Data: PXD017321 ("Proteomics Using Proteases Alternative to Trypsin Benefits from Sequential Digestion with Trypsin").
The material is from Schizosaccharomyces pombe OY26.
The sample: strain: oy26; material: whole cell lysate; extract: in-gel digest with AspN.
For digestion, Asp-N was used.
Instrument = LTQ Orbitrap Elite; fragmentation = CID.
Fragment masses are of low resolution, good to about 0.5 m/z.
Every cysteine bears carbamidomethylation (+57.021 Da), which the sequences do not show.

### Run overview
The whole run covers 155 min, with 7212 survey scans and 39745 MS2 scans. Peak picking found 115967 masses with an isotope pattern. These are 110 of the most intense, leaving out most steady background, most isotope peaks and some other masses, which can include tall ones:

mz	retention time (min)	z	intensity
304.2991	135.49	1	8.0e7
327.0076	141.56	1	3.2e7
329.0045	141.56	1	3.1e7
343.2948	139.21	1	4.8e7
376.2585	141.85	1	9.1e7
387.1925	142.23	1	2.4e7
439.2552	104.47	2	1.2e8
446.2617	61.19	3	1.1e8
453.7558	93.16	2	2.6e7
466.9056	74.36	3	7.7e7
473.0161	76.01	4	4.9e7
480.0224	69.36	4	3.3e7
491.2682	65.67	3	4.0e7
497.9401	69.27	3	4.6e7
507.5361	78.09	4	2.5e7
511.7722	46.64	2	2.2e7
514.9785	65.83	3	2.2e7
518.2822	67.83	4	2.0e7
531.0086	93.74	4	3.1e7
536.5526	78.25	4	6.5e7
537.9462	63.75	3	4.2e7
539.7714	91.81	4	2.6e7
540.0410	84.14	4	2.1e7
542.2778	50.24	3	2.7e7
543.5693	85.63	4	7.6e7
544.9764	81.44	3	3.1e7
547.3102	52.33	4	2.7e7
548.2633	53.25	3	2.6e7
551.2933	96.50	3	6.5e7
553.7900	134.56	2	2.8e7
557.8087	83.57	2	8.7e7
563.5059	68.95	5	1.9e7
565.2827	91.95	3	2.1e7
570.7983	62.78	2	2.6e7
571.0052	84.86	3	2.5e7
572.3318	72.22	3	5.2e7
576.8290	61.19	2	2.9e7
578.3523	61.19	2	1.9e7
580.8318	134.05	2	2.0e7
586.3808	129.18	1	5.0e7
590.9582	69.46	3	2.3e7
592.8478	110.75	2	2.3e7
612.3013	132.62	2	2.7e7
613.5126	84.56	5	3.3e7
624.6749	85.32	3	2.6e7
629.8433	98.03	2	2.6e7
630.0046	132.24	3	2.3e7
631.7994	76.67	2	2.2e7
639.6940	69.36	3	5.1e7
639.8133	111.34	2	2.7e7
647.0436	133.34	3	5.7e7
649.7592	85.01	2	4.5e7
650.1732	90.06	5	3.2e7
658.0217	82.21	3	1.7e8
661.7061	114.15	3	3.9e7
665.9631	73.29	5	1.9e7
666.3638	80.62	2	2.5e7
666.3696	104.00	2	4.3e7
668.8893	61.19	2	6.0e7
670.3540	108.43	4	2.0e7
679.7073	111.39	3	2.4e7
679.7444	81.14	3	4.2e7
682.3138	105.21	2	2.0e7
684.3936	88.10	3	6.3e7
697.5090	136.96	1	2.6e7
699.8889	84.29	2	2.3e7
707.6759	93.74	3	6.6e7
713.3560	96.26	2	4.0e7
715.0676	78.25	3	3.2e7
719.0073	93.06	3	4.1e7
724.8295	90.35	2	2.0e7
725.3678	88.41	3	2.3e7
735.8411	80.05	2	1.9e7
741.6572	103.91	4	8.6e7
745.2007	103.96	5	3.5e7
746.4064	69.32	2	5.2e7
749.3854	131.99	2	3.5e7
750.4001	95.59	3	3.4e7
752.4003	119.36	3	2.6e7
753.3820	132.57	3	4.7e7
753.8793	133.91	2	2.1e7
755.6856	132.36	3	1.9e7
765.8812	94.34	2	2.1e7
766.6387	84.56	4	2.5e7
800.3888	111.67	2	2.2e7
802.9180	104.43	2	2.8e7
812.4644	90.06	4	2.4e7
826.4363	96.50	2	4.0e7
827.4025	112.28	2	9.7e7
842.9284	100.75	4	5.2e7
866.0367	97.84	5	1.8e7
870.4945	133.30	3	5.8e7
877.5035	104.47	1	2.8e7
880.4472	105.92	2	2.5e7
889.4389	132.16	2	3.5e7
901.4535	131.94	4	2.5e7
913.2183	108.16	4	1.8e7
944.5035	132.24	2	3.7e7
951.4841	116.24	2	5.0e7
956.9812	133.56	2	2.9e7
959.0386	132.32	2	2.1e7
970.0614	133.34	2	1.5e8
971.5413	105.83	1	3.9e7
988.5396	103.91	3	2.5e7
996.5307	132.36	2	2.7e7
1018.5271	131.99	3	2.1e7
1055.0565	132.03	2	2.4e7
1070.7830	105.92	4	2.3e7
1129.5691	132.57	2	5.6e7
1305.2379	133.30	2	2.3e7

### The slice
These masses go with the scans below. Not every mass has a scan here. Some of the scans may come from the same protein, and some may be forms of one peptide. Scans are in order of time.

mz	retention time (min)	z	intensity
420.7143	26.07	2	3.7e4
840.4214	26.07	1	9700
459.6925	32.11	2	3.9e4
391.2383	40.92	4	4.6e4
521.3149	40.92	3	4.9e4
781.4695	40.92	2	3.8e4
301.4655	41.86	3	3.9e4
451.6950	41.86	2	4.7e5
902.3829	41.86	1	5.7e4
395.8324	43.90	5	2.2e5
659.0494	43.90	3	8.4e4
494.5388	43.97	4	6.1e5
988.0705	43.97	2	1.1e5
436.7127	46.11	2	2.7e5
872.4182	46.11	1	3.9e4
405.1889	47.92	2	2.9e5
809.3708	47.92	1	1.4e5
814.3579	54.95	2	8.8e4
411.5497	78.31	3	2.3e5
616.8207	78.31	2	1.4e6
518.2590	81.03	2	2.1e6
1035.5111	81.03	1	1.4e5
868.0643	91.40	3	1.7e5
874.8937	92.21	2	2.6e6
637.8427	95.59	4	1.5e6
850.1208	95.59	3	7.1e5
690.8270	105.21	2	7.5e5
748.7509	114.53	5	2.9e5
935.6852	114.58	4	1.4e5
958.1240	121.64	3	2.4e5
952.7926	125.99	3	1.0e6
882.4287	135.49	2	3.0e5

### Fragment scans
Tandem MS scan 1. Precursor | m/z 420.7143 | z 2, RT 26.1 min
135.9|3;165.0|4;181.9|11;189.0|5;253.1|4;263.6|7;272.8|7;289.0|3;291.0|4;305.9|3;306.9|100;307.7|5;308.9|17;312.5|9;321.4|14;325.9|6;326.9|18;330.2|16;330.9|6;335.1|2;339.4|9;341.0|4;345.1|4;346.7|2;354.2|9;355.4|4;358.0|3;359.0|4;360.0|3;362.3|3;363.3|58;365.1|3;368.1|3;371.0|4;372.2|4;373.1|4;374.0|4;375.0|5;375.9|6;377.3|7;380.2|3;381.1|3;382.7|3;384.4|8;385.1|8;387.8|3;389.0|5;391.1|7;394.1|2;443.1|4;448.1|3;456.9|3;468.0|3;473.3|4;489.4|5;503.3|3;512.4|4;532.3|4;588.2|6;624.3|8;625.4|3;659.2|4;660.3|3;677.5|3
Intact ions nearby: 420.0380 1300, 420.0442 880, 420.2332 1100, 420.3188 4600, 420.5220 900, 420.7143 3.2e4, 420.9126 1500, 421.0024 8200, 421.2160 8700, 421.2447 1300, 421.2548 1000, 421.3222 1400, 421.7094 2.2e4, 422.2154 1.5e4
Proposed peptide: DTSRKAY
Match confidence: 0.85
Competing matches: none
Protein: GTPase grn1 (grn1, O74791)
Assigned peaks:
  181.9 y1
  253.1 y2
  381.1 y3
  624.3 y5
  312.5 y5²⁺
  588.2 b5
  659.2 b6
  330.2 b6²⁺
  354.2 y6-H2O²⁺
  443.1 b4-NH3
  189.0 a2
  363.3 y6²⁺ or y3-H2O
  135.9 immonium Y
  625.4 y5 isotope

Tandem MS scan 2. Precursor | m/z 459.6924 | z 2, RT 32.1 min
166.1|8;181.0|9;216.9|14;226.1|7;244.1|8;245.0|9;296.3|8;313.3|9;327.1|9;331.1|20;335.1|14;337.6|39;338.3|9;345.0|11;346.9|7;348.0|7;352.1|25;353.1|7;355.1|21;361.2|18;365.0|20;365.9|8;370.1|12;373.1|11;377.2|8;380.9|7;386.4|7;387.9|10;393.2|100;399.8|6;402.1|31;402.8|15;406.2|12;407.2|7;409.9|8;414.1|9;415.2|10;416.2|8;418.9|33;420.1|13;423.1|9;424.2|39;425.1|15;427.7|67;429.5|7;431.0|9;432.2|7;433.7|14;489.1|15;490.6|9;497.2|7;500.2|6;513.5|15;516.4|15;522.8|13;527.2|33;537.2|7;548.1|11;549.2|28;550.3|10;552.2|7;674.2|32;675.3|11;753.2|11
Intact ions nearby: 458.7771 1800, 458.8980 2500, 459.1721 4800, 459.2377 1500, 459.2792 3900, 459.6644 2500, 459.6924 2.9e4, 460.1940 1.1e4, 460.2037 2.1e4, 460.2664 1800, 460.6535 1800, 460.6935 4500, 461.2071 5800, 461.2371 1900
Proposed peptide: DEGKHWM[+15.9949]
Match confidence: 0.99
Competing matches: none
Protein: Argininosuccinate synthase (arg12, O94354)
Assigned peaks:
  166.1 y1
  352.1 y2
  489.1 y3
  674.2 y5
  337.6 y5²⁺
  402.1 y6²⁺
  245.0 b2
  753.2 b6
  549.2 b5-H2O
  216.9 a2
  353.1 y2 isotope
  550.3 b5-H2O isotope
  675.3 y5 isotope

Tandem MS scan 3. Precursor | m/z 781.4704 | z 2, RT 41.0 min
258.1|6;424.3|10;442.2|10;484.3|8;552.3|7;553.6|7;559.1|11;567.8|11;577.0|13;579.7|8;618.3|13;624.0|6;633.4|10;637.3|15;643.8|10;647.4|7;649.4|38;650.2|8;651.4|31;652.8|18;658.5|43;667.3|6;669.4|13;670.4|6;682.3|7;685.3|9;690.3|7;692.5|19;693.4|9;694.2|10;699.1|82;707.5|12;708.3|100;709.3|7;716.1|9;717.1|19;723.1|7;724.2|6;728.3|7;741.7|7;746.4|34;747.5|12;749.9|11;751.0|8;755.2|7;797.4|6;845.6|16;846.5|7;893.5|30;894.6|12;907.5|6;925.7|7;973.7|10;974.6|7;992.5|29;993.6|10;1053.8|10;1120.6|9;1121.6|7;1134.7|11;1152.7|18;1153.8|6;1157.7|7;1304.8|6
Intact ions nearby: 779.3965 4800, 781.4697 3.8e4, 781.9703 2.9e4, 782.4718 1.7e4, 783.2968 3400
Proposed peptide: EKALKVGAKKVYVE
Match confidence: 0.99
Competing matches: none
Protein: Argininosuccinate synthase (arg12, O94354)
Assigned peaks:
  637.3 y5
  893.5 y8
  992.5 y9
  1120.6 y10
  1304.8 y12
  652.8 y12²⁺
  717.1 y13²⁺
  258.1 b2
  442.2 b4
  669.4 b6
  797.4 b8
  925.7 b9
  1053.8 b10
  1152.7 b11
  577.0 b11²⁺
  658.5 b12²⁺
  424.3 b4-H2O
  552.3 b5-H2O
  651.4 b6-H2O
  907.5 b9-H2O
  1134.7 b11-H2O
  649.4 b12-H2O²⁺
  699.1 b13-H2O²⁺
  708.3 b13²⁺ or y13-H2O²⁺
  670.4 b6 isotope
  894.6 y8 isotope
  993.6 y9 isotope
  1121.6 y10 isotope
  1153.8 b11 isotope

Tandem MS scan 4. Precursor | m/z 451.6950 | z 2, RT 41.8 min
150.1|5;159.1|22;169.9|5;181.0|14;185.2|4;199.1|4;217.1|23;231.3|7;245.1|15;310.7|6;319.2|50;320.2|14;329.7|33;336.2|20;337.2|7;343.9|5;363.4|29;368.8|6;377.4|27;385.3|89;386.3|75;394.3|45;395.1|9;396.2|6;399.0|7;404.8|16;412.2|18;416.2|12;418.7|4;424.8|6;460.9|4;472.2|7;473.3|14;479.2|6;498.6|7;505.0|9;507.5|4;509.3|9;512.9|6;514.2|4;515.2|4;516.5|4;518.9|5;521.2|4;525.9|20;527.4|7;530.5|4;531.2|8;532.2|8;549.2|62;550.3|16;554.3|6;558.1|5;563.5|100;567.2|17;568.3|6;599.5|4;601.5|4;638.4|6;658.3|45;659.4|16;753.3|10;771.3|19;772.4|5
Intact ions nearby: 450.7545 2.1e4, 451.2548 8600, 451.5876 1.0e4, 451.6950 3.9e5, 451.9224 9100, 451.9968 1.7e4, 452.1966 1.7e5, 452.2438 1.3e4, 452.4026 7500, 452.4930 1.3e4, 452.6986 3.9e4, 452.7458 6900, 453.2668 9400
Against scan 2, the neutral mass is about 15.99 Da lighter. Shared peaks include scan 2's b2 and b6. Shifted by that mass, divided by the ion's charge: scan 2's y1 to 150.1, y2 to 336.2, y3 to 473.3, y5 to 658.3, y5²⁺ to 329.7.
Proposed peptide: DEGKHWM
Match confidence: 0.99
Competing matches: none
Protein: Argininosuccinate synthase (arg12, O94354)
Assigned peaks:
  150.1 y1
  336.2 y2
  473.3 y3
  658.3 y5
  329.7 y5²⁺
  394.3 y6²⁺
  245.1 b2
  567.2 b5
  753.3 b6
  377.4 b6²⁺
  412.2 b4-H2O
  549.2 b5-H2O
  217.1 a2
  159.1 immonium W
  550.3 b5-H2O isotope
  568.3 b5 isotope
  659.4 y5 isotope

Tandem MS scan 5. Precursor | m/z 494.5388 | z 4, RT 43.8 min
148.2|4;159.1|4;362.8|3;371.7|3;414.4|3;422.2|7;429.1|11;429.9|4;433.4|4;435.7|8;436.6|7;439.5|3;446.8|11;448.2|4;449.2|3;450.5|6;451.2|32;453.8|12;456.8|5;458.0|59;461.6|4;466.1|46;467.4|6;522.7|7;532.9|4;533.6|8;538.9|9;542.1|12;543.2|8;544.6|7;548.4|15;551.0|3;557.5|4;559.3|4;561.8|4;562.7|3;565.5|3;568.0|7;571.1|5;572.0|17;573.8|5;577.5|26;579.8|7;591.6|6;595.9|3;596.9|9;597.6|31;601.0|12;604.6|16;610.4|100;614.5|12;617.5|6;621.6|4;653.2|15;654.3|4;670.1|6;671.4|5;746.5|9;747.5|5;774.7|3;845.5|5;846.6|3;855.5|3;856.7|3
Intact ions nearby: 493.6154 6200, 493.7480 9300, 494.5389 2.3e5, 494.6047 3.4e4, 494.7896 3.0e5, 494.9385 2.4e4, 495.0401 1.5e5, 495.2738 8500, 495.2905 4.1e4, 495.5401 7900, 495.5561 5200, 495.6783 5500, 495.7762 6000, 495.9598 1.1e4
Proposed peptide: DAAREKALKVGAKKVYVE
Match confidence: 0.99
Competing matches: none
Protein: Argininosuccinate synthase (arg12, O94354)
Assigned peaks:
  148.2 y1
  617.5 y11²⁺
  671.4 b6
  855.5 b8
  542.1 b10²⁺
  610.4 b17³⁺
  159.1 a2
  653.2 y12²⁺ or b6-H2O

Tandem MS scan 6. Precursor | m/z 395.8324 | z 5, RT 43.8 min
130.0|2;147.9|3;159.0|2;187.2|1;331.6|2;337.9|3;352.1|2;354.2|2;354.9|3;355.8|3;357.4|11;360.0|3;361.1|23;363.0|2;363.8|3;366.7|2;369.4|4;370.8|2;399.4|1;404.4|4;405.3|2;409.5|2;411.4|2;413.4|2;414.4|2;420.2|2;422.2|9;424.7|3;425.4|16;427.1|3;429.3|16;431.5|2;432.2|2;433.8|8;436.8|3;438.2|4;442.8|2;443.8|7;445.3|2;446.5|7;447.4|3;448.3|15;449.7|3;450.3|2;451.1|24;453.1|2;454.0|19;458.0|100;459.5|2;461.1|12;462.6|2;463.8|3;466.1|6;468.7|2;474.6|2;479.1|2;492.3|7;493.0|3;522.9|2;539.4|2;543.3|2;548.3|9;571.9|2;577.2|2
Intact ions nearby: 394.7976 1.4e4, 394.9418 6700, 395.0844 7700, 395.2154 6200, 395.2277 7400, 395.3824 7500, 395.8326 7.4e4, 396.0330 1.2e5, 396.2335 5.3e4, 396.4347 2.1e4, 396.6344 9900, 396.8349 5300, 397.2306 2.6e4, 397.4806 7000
Proposed peptide: DAAREKALKVGAKKVYVE
Match confidence: 0.90
Competing matches: none
Protein: Argininosuccinate synthase (arg12, O94354)
Assigned peaks: nothing assigned

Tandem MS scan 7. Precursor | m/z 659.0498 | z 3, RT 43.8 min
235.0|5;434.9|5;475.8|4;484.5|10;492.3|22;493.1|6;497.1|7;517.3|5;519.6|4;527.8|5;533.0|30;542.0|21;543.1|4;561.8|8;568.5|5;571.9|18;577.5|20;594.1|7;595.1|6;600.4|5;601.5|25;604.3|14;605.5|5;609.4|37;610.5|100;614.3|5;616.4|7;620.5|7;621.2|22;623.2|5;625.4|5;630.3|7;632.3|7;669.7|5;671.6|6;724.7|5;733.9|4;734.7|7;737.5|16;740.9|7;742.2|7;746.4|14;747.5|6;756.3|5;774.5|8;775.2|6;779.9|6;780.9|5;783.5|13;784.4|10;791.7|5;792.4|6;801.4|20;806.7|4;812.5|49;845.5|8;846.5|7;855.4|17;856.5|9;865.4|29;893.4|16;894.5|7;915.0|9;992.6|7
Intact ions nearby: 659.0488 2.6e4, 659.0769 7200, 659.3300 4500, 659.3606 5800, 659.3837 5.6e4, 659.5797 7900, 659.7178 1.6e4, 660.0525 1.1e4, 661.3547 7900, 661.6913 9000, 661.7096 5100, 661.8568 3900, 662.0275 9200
Same neutral mass as scan 5, in a different charge state and at about the same time. Shared peaks include that scan's b8, b10²⁺ and b17³⁺.
Proposed peptide: DAAREKALKVGAKKVYVE
Match confidence: 0.99
Competing matches: none
Protein: Argininosuccinate synthase (arg12, O94354)
Assigned peaks:
  893.4 y8
  992.6 y9
  742.2 b7
  855.4 b8
  492.3 b9²⁺
  542.0 b10²⁺
  783.5 b15²⁺
  865.4 b16²⁺
  915.0 b17²⁺
  610.5 b17³⁺
  533.0 b10-H2O²⁺
  856.5 b8 isotope
  894.5 y8 isotope

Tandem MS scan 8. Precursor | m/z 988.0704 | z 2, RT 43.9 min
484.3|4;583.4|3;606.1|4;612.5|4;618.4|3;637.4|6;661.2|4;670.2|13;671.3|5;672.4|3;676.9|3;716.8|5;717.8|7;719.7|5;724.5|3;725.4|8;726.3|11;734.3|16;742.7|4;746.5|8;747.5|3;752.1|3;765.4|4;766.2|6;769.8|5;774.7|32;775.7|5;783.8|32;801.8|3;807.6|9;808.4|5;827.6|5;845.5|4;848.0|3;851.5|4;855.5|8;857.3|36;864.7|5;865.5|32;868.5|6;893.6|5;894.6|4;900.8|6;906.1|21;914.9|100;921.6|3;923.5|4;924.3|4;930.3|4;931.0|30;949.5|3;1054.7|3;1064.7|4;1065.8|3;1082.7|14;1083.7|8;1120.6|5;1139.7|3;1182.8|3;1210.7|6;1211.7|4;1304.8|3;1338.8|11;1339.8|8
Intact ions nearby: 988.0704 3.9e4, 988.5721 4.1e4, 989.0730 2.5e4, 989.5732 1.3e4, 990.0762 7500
The same neutral mass as scan 7, in a different charge state and at about the same time. Shared peaks include that scan's b8, b15²⁺, b16²⁺, b17²⁺ and y8.
Proposed peptide: DAAREKALKVGAKKVYVE
Match confidence: 0.99
Competing matches: none
Protein: Argininosuccinate synthase (arg12, O94354)
Assigned peaks:
  637.4 y5
  765.4 y6
  893.6 y8
  1120.6 y10
  1304.8 y12
  931.0 y17²⁺
  855.5 b8
  1082.7 b10
  1139.7 b11
  1210.7 b12
  1338.8 b13
  670.2 b13²⁺
  734.3 b14²⁺
  783.8 b15²⁺
  865.5 b16²⁺
  914.9 b17²⁺
  725.4 b7-NH3
  1064.7 b10-H2O
  827.6 a8
  1065.8 b10-H2O isotope
  1083.7 b10 isotope
  1211.7 b12 isotope
  1339.8 b13 isotope

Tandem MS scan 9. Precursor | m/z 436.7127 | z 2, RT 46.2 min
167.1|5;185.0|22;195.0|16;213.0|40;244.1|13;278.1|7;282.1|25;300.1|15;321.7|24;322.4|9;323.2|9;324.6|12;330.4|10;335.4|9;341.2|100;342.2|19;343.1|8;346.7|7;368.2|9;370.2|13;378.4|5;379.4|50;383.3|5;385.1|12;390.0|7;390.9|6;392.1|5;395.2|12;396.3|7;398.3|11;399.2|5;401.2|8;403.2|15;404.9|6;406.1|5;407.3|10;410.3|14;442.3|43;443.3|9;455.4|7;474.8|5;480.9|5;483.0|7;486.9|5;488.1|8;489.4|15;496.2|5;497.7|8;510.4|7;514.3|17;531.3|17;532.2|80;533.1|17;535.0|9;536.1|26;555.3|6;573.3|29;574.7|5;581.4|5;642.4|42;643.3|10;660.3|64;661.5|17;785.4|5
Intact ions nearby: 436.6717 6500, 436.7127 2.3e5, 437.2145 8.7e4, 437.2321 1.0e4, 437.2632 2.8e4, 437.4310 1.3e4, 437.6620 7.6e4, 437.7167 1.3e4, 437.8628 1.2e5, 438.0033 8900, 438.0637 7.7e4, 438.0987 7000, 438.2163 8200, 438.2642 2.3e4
Proposed peptide: DPSMTPPK
Match confidence: 0.99
Competing matches: none
Protein: Argininosuccinate synthase (arg12, O94354)
Assigned peaks:
  244.1 y2
  341.2 y3
  442.3 y4
  573.3 y5
  660.3 y6
  379.4 y7²⁺
  213.0 b2
  300.1 b3
  532.2 b5
  555.3 y5-H2O
  195.0 b2-H2O
  282.1 b3-H2O
  514.3 b5-H2O
  185.0 a2
  403.2 a4
  443.3 y4 isotope
  533.1 b5 isotope
  661.5 y6 isotope

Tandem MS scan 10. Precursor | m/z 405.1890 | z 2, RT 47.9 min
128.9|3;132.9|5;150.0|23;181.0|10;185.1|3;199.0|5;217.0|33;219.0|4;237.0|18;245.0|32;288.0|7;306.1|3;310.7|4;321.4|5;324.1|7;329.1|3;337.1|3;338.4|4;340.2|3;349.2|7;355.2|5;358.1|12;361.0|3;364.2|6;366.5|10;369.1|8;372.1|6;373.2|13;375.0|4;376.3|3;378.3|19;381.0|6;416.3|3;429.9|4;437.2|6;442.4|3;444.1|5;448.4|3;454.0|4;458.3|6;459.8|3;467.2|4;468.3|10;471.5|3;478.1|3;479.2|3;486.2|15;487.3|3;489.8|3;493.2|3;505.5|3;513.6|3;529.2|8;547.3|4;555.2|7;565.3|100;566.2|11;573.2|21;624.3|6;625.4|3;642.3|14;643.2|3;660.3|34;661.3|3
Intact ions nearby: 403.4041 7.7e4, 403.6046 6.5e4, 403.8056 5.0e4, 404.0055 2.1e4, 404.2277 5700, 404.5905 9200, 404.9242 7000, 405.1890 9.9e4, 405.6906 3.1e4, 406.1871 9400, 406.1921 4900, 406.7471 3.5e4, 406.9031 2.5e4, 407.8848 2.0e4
Proposed peptide: DEKLSSM
Match confidence: 0.99
Competing matches: none
Protein: Argininosuccinate synthase (arg12, O94354)
Assigned peaks:
  150.0 y1
  237.0 y2
  324.1 y3
  437.2 y4
  565.3 y5
  245.0 b2
  373.2 b3
  486.2 b4
  573.2 b5
  660.3 b6
  219.0 y2-H2O
  306.1 y3-H2O
  547.3 y5-H2O
  355.2 b3-H2O
  642.3 b6-H2O
  217.0 a2
  487.3 b4 isotope
  566.2 y5 isotope
  661.3 b6 isotope

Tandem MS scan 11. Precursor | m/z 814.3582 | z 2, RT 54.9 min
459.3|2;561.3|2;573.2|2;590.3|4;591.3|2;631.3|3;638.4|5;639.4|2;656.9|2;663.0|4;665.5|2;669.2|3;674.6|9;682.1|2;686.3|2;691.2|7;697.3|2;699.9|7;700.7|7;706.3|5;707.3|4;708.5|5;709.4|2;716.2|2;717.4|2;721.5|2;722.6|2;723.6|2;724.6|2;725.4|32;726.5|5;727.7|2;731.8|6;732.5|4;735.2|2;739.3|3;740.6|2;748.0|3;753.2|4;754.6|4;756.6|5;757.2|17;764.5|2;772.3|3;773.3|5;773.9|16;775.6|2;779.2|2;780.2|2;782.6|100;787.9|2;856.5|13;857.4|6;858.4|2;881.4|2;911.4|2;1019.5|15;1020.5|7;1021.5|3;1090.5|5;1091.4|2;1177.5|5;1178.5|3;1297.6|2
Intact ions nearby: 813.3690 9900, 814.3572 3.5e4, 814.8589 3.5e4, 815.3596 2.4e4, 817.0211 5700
Proposed peptide: none found

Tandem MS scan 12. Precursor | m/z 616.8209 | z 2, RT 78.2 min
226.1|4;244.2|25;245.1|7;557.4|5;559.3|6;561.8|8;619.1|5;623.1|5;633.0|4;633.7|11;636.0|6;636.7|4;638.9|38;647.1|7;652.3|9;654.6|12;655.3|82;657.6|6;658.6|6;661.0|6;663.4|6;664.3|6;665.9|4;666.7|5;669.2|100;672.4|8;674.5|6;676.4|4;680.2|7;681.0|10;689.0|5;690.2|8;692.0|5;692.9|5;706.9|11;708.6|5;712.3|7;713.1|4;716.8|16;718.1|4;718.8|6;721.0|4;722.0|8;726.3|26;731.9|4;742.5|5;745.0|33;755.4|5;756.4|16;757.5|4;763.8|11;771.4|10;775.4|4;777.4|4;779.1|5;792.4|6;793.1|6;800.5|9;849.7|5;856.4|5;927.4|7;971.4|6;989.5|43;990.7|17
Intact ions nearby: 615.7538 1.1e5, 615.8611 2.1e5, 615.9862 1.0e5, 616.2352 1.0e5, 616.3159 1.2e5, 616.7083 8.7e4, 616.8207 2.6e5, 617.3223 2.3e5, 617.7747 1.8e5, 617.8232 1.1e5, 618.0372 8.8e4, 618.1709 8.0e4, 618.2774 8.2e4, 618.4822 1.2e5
Proposed peptide: DMWKLTVDPK
Match confidence: 0.99
Competing matches: none
Protein: Argininosuccinate synthase (arg12, O94354)
Assigned peaks:
  244.2 y2
  672.4 y6
  800.5 y7
  674.5 b5
  775.4 b6
  989.5 b8
  226.1 y2-H2O
  856.4 b7-H2O
  971.4 b8-H2O
  990.7 b8 isotope

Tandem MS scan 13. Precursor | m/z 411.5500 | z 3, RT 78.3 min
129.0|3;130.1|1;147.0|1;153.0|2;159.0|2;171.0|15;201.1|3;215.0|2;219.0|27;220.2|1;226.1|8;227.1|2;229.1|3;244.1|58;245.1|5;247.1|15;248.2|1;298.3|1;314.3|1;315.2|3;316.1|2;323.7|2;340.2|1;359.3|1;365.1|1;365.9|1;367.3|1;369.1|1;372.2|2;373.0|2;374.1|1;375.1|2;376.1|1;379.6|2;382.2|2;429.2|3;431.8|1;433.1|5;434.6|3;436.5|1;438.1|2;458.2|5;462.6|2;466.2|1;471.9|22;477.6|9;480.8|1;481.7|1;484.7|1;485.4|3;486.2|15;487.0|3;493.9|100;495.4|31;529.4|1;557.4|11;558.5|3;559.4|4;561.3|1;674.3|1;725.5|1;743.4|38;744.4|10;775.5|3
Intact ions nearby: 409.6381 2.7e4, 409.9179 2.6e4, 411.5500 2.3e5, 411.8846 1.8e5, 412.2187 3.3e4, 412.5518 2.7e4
Proposed peptide: DMWKLTVDPK
Match confidence: 0.99
Competing matches: none
Protein: Argininosuccinate synthase (arg12, O94354)
Assigned peaks:
  244.1 y2
  458.2 y4
  493.9 y8²⁺
  247.1 b2
  433.1 b3
  495.4 b8²⁺
  129.0 y1-H2O
  226.1 y2-H2O
  229.1 b2-H2O
  486.2 b8-H2O²⁺
  219.0 a2
  159.0 immonium W

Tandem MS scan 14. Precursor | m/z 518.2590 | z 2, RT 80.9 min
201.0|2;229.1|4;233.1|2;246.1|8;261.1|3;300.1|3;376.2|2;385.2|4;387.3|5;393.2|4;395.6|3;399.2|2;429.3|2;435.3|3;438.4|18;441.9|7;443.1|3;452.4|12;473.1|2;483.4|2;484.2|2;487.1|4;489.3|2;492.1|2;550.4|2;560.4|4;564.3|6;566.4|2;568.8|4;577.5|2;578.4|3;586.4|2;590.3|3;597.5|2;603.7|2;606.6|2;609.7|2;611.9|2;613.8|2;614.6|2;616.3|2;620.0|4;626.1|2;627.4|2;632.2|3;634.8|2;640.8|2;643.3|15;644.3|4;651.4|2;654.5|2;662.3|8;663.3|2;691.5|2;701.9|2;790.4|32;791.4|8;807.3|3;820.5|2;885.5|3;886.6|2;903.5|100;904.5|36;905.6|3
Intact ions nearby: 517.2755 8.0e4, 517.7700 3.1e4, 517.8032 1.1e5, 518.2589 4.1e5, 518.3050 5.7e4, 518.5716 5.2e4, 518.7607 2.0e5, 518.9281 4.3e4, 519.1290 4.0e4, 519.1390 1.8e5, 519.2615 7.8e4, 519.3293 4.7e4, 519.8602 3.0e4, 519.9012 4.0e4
Proposed peptide: DLREEFIN
Match confidence: 0.98
Competing matches: none
Protein: Argininosuccinate synthase (arg12, O94354)
Assigned peaks:
  246.1 y2
  393.2 y3
  807.3 y6
  385.2 b3
  643.3 b5
  790.4 b6
  903.5 b7
  376.2 y3-NH3
  885.5 b7-H2O
  201.0 a2
  644.3 b5 isotope
  791.4 b6 isotope
  886.6 b7-H2O isotope
  904.5 b7 isotope

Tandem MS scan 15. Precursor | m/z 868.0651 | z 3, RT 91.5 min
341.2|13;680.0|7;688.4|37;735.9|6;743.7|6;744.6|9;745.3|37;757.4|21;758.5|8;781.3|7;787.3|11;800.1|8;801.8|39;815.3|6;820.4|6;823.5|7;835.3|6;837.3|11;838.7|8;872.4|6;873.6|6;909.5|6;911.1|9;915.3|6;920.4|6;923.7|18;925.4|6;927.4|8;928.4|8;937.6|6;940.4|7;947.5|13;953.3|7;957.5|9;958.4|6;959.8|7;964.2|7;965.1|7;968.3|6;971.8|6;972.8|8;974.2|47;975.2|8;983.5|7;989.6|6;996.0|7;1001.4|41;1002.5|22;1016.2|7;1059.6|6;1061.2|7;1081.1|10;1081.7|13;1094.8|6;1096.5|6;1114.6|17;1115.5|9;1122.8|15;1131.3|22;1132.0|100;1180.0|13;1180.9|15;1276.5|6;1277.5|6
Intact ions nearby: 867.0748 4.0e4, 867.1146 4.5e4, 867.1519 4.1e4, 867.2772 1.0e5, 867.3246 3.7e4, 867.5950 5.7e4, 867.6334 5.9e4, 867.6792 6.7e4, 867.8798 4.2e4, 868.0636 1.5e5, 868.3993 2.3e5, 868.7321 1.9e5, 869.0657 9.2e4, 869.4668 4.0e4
Proposed peptide: DENIVHCSYEAGILEDPSMTPPK
Match confidence: 0.99
Competing matches: none
Protein: Argininosuccinate synthase (arg12, O94354)
Assigned peaks:
  341.2 y3
  757.4 y7
  872.4 y8
  1001.4 y9
  1114.6 y10
  688.4 b12²⁺
  745.3 b13²⁺
  801.8 b14²⁺
  923.7 b16²⁺
  1081.1 b19²⁺
  1132.0 b20²⁺
  983.5 y9-H2O
  1122.8 y20²⁺ or b20-H2O²⁺
  1180.0 b21²⁺ or y21²⁺
  758.5 y7 isotope
  1002.5 y9 isotope
  1115.5 y10 isotope

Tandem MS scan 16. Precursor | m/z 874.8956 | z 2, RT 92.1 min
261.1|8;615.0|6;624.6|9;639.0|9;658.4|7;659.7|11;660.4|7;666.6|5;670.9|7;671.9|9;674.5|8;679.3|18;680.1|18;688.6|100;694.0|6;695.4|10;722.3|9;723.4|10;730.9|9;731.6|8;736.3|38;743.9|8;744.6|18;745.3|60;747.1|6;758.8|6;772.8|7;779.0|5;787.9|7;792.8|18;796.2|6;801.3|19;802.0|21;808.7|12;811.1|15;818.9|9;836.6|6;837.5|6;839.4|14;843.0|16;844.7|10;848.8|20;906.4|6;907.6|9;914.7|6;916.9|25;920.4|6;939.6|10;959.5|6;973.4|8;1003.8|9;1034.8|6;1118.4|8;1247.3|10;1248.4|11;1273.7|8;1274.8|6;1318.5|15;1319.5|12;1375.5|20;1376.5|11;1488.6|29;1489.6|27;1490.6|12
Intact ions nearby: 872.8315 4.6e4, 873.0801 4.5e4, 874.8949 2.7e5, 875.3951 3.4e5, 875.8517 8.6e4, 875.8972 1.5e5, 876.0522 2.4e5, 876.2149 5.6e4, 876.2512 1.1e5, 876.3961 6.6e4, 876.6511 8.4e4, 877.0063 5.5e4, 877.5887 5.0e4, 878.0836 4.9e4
Relative to scan 15, this peptide measures about 853.40 Da lighter. Shared peaks include scan 15's b12²⁺ and b13²⁺. Shifted by that mass: that scan's y10 to 261.1 (y2 here).
Proposed peptide: DENIVHCSYEAGILE
Match confidence: 0.99
Competing matches: none
Protein: Argininosuccinate synthase (arg12, O94354)
Assigned peaks:
  261.1 y2
  1118.4 b9
  1247.3 b10
  1318.5 b11
  659.7 b11²⁺
  1375.5 b12
  688.6 b12²⁺
  1488.6 b13
  745.3 b13²⁺
  743.9 y13-H2O²⁺
  1319.5 b11 isotope
  1376.5 b12 isotope
  1489.6 b13 isotope

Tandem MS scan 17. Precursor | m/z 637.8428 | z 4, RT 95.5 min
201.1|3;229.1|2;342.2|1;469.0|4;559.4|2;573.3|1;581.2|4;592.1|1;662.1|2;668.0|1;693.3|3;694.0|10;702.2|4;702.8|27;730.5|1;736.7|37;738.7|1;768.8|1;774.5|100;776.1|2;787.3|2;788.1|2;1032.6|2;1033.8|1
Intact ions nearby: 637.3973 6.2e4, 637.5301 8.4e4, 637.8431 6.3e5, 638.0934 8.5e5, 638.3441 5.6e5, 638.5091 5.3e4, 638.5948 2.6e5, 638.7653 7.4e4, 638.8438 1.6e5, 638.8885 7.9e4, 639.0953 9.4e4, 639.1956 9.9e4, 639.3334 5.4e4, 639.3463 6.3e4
Proposed peptide: DLLEYAAAKGIPVTQTTKKPWSM
Match confidence: 0.90
Competing matches: none
Protein: Argininosuccinate synthase (arg12, O94354)
Assigned peaks:
  702.8 y12²⁺
  469.0 y12³⁺
  787.3 y14²⁺
  736.7 y20³⁺
  774.5 y21³⁺
  229.1 b2
  342.2 b3
  1032.6 b10
  201.1 a2
  1033.8 b10 isotope

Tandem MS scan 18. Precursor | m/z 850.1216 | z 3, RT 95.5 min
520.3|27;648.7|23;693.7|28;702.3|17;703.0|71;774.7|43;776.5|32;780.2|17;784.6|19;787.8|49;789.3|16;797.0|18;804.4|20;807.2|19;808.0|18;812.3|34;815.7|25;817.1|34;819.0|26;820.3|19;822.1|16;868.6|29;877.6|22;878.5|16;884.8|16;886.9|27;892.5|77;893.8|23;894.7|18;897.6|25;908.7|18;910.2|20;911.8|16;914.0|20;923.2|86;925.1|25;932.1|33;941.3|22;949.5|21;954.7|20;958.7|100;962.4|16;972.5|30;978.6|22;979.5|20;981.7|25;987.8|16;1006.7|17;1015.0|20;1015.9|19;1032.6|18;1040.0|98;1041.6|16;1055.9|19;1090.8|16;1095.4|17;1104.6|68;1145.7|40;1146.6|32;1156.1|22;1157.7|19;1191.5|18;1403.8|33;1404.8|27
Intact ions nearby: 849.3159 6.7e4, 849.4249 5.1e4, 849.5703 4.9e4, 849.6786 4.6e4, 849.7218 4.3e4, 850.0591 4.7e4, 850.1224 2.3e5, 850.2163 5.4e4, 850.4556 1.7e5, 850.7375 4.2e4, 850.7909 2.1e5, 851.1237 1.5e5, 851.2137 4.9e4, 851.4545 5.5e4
Proposed peptide: DLLEYAAAKGIPVTQTTKKPWSM
Match confidence: 0.90
Competing matches: none
Protein: Argininosuccinate synthase (arg12, O94354)
Assigned peaks:
  520.3 y4
  776.5 y6
  877.6 y7
  978.6 y8
  1403.8 y12
  787.8 y14²⁺
  1040.0 y19²⁺
  1032.6 b10
  1145.7 b11
  886.9 b17²⁺ or y16²⁺
  878.5 y7 isotope
  1146.6 b11 isotope
  1404.8 y12 isotope

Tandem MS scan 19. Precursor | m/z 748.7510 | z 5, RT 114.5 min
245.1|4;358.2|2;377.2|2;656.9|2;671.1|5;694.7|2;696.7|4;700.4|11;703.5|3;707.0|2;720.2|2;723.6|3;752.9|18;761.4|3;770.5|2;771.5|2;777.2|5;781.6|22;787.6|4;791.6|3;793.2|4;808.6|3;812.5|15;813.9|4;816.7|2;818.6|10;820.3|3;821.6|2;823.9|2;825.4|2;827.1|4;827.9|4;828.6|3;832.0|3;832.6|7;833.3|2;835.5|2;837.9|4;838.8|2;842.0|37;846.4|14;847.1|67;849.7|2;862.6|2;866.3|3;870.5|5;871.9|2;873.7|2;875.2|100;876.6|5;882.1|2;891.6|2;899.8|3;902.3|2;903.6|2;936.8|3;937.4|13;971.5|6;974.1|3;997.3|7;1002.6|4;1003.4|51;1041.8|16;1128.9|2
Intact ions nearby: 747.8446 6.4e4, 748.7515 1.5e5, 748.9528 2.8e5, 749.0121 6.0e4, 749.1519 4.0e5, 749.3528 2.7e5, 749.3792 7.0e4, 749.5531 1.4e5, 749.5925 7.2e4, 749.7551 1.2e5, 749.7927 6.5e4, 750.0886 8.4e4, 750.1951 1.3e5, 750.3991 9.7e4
Proposed peptide: DELGGFDPTWTSGFIQIESMRLRNSDEGKHWM
Match confidence: 0.90
Competing matches: none
Protein: Argininosuccinate synthase (arg12, O94354)
Assigned peaks:
  902.3 y7
  875.2 y22³⁺
  245.1 b2
  358.2 b3
  876.6 b16²⁺
  971.5 y8-H2O
  700.4 y17-H2O³⁺
  812.5 b15²⁺ or y20³⁺

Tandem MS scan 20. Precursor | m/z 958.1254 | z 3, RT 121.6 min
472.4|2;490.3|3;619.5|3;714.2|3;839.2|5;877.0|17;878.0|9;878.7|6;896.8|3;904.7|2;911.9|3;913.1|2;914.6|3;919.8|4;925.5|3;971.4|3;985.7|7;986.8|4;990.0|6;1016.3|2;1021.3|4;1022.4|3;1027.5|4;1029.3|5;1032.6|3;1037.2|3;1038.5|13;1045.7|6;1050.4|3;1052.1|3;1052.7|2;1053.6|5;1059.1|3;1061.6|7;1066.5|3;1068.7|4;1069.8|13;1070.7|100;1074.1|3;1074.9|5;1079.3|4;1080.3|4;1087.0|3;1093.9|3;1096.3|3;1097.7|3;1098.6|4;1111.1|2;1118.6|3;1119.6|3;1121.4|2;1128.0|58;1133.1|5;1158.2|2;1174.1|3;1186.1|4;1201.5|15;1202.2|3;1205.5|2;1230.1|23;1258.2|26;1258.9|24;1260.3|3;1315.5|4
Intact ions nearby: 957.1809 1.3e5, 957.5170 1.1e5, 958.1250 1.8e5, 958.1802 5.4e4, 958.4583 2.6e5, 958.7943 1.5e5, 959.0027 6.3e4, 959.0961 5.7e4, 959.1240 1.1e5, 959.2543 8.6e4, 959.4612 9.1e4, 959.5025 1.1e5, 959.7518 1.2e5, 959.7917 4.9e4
Proposed peptide: DELGGFDPTWTSGFIQIESM[+15.9949]RLRNS
Match confidence: 0.90
Competing matches: none
Protein: Argininosuccinate synthase (arg12, O94354)
Assigned peaks:
  1069.8 y18²⁺
  1128.0 y19²⁺
  1230.1 y21²⁺
  1258.2 y22²⁺
  1201.5 b11-H2O or y20²⁺

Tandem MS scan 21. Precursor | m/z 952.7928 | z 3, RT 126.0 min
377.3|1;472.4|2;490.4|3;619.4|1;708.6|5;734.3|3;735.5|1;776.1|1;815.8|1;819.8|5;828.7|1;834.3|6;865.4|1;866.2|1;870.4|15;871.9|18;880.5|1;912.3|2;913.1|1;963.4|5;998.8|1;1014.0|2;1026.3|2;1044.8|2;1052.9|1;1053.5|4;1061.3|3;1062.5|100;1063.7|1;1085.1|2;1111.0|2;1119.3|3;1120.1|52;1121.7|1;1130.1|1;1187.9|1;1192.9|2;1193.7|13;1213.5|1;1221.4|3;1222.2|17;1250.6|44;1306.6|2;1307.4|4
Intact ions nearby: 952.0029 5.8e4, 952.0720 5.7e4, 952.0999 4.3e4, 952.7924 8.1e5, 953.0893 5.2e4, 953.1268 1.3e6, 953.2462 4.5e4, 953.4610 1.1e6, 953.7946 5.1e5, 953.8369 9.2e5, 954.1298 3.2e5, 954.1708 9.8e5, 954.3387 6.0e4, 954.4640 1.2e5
Proposed peptide: DELGGFDPTWTSGFIQIESMRLRNS
Match confidence: 0.90
Competing matches: none
Protein: Argininosuccinate synthase (arg12, O94354)
Assigned peaks:
  819.8 y14²⁺
  870.4 y15²⁺
  963.4 y16²⁺
  1014.0 y17²⁺
  1062.5 y18²⁺
  708.6 y18³⁺
  1221.4 y21²⁺
  1250.6 y22²⁺
  871.9 y23³⁺
  734.3 b7
  735.5 b7 isotope

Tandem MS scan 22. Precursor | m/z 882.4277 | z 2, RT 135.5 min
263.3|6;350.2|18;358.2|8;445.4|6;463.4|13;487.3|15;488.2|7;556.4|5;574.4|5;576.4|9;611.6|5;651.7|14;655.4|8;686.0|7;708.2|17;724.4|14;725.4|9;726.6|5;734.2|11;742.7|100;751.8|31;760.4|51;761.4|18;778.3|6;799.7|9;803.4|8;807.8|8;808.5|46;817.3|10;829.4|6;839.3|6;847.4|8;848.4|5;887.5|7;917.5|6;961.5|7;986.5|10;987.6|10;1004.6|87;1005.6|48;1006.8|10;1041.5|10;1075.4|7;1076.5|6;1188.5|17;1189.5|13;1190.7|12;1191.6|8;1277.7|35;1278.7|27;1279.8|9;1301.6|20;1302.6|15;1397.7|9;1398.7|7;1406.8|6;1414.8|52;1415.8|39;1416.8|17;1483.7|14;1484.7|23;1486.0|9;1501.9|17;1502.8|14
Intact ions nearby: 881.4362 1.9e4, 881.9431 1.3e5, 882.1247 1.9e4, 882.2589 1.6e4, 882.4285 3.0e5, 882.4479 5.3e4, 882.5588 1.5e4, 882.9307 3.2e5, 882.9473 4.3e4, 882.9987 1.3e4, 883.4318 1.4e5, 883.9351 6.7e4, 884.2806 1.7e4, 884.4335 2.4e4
Proposed peptide: DELESWSNNLLLSML
Match confidence: 0.99
Competing matches: none
Protein: Nuclear bridge Ish domain protein les1 (les1, O94559)
Assigned peaks:
  263.3 y2
  350.2 y3
  463.4 y4
  576.4 y5
  803.4 y7
  917.5 y8
  1004.6 y9
  1190.7 y10
  1277.7 y11
  1406.8 y12
  358.2 b3
  487.3 b4
  574.4 b5
  760.4 b6
  847.4 b7
  961.5 b8
  1075.4 b9
  1188.5 b10
  1301.6 b11
  1414.8 b12
  445.4 y4-H2O
  986.5 y9-H2O
  987.6 y9-NH3
  556.4 b5-H2O
  829.4 b7-H2O
  1397.7 b12-NH3
  1483.7 b13-H2O
  1484.7 b13-NH3
  1501.9 y13-H2O or b13
  761.4 b6 isotope
  848.4 b7 isotope
  1005.6 y9 isotope
  1189.5 b10 isotope
  1191.6 y10 isotope
  1278.7 y11 isotope
  1302.6 b11 isotope
  1398.7 b12-NH3 isotope
  1415.8 b12 isotope

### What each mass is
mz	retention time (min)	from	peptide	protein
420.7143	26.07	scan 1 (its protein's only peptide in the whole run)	DTSRKAY	grn1 (rests on one peptide)
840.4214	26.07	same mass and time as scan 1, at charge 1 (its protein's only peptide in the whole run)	DTSRKAY	grn1 (rests on one peptide)
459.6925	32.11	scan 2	DEGKHWM[+15.9949]	arg12
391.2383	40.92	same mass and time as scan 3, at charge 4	EKALKVGAKKVYVE	arg12
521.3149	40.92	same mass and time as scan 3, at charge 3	EKALKVGAKKVYVE	arg12
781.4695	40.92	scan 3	EKALKVGAKKVYVE	arg12
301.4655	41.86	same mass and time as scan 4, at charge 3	DEGKHWM	arg12
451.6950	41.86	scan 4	DEGKHWM	arg12
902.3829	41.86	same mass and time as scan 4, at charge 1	DEGKHWM	arg12
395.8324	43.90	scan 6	DAAREKALKVGAKKVYVE	arg12
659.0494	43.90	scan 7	DAAREKALKVGAKKVYVE	arg12
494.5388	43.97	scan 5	DAAREKALKVGAKKVYVE	arg12
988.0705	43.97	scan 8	DAAREKALKVGAKKVYVE	arg12
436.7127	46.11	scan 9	DPSMTPPK	arg12
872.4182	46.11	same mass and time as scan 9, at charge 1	DPSMTPPK	arg12
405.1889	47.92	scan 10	DEKLSSM	arg12
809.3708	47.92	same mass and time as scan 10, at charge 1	DEKLSSM	arg12
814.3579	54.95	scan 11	no label	-
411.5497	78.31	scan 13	DMWKLTVDPK	arg12
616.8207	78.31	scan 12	DMWKLTVDPK	arg12
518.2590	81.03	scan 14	DLREEFIN	arg12
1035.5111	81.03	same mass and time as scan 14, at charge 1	DLREEFIN	arg12
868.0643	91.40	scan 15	DENIVHCSYEAGILEDPSMTPPK	arg12
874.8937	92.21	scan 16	DENIVHCSYEAGILE	arg12
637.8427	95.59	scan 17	DLLEYAAAKGIPVTQTTKKPWSM	arg12
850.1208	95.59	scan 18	DLLEYAAAKGIPVTQTTKKPWSM	arg12
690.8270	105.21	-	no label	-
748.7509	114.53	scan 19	DELGGFDPTWTSGFIQIESMRLRNSDEGKHWM	arg12
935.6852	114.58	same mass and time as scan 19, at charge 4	DELGGFDPTWTSGFIQIESMRLRNSDEGKHWM	arg12
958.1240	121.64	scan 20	DELGGFDPTWTSGFIQIESM[+15.9949]RLRNS	arg12
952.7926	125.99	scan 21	DELGGFDPTWTSGFIQIESMRLRNS	arg12
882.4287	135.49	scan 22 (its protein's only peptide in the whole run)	DELESWSNNLLLSML	les1 (rests on one peptide)

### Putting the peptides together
- Scans 2, 3, 4, 5, 6, 7, 8, 9, 10, 12, 13, 14, 15, 16, 17, 18, 19, 20 and 21: 12 peptides of Argininosuccinate synthase (arg12, O94354). These scans cover residues 46-71, 160-215 and 372-410 of its 410 residues.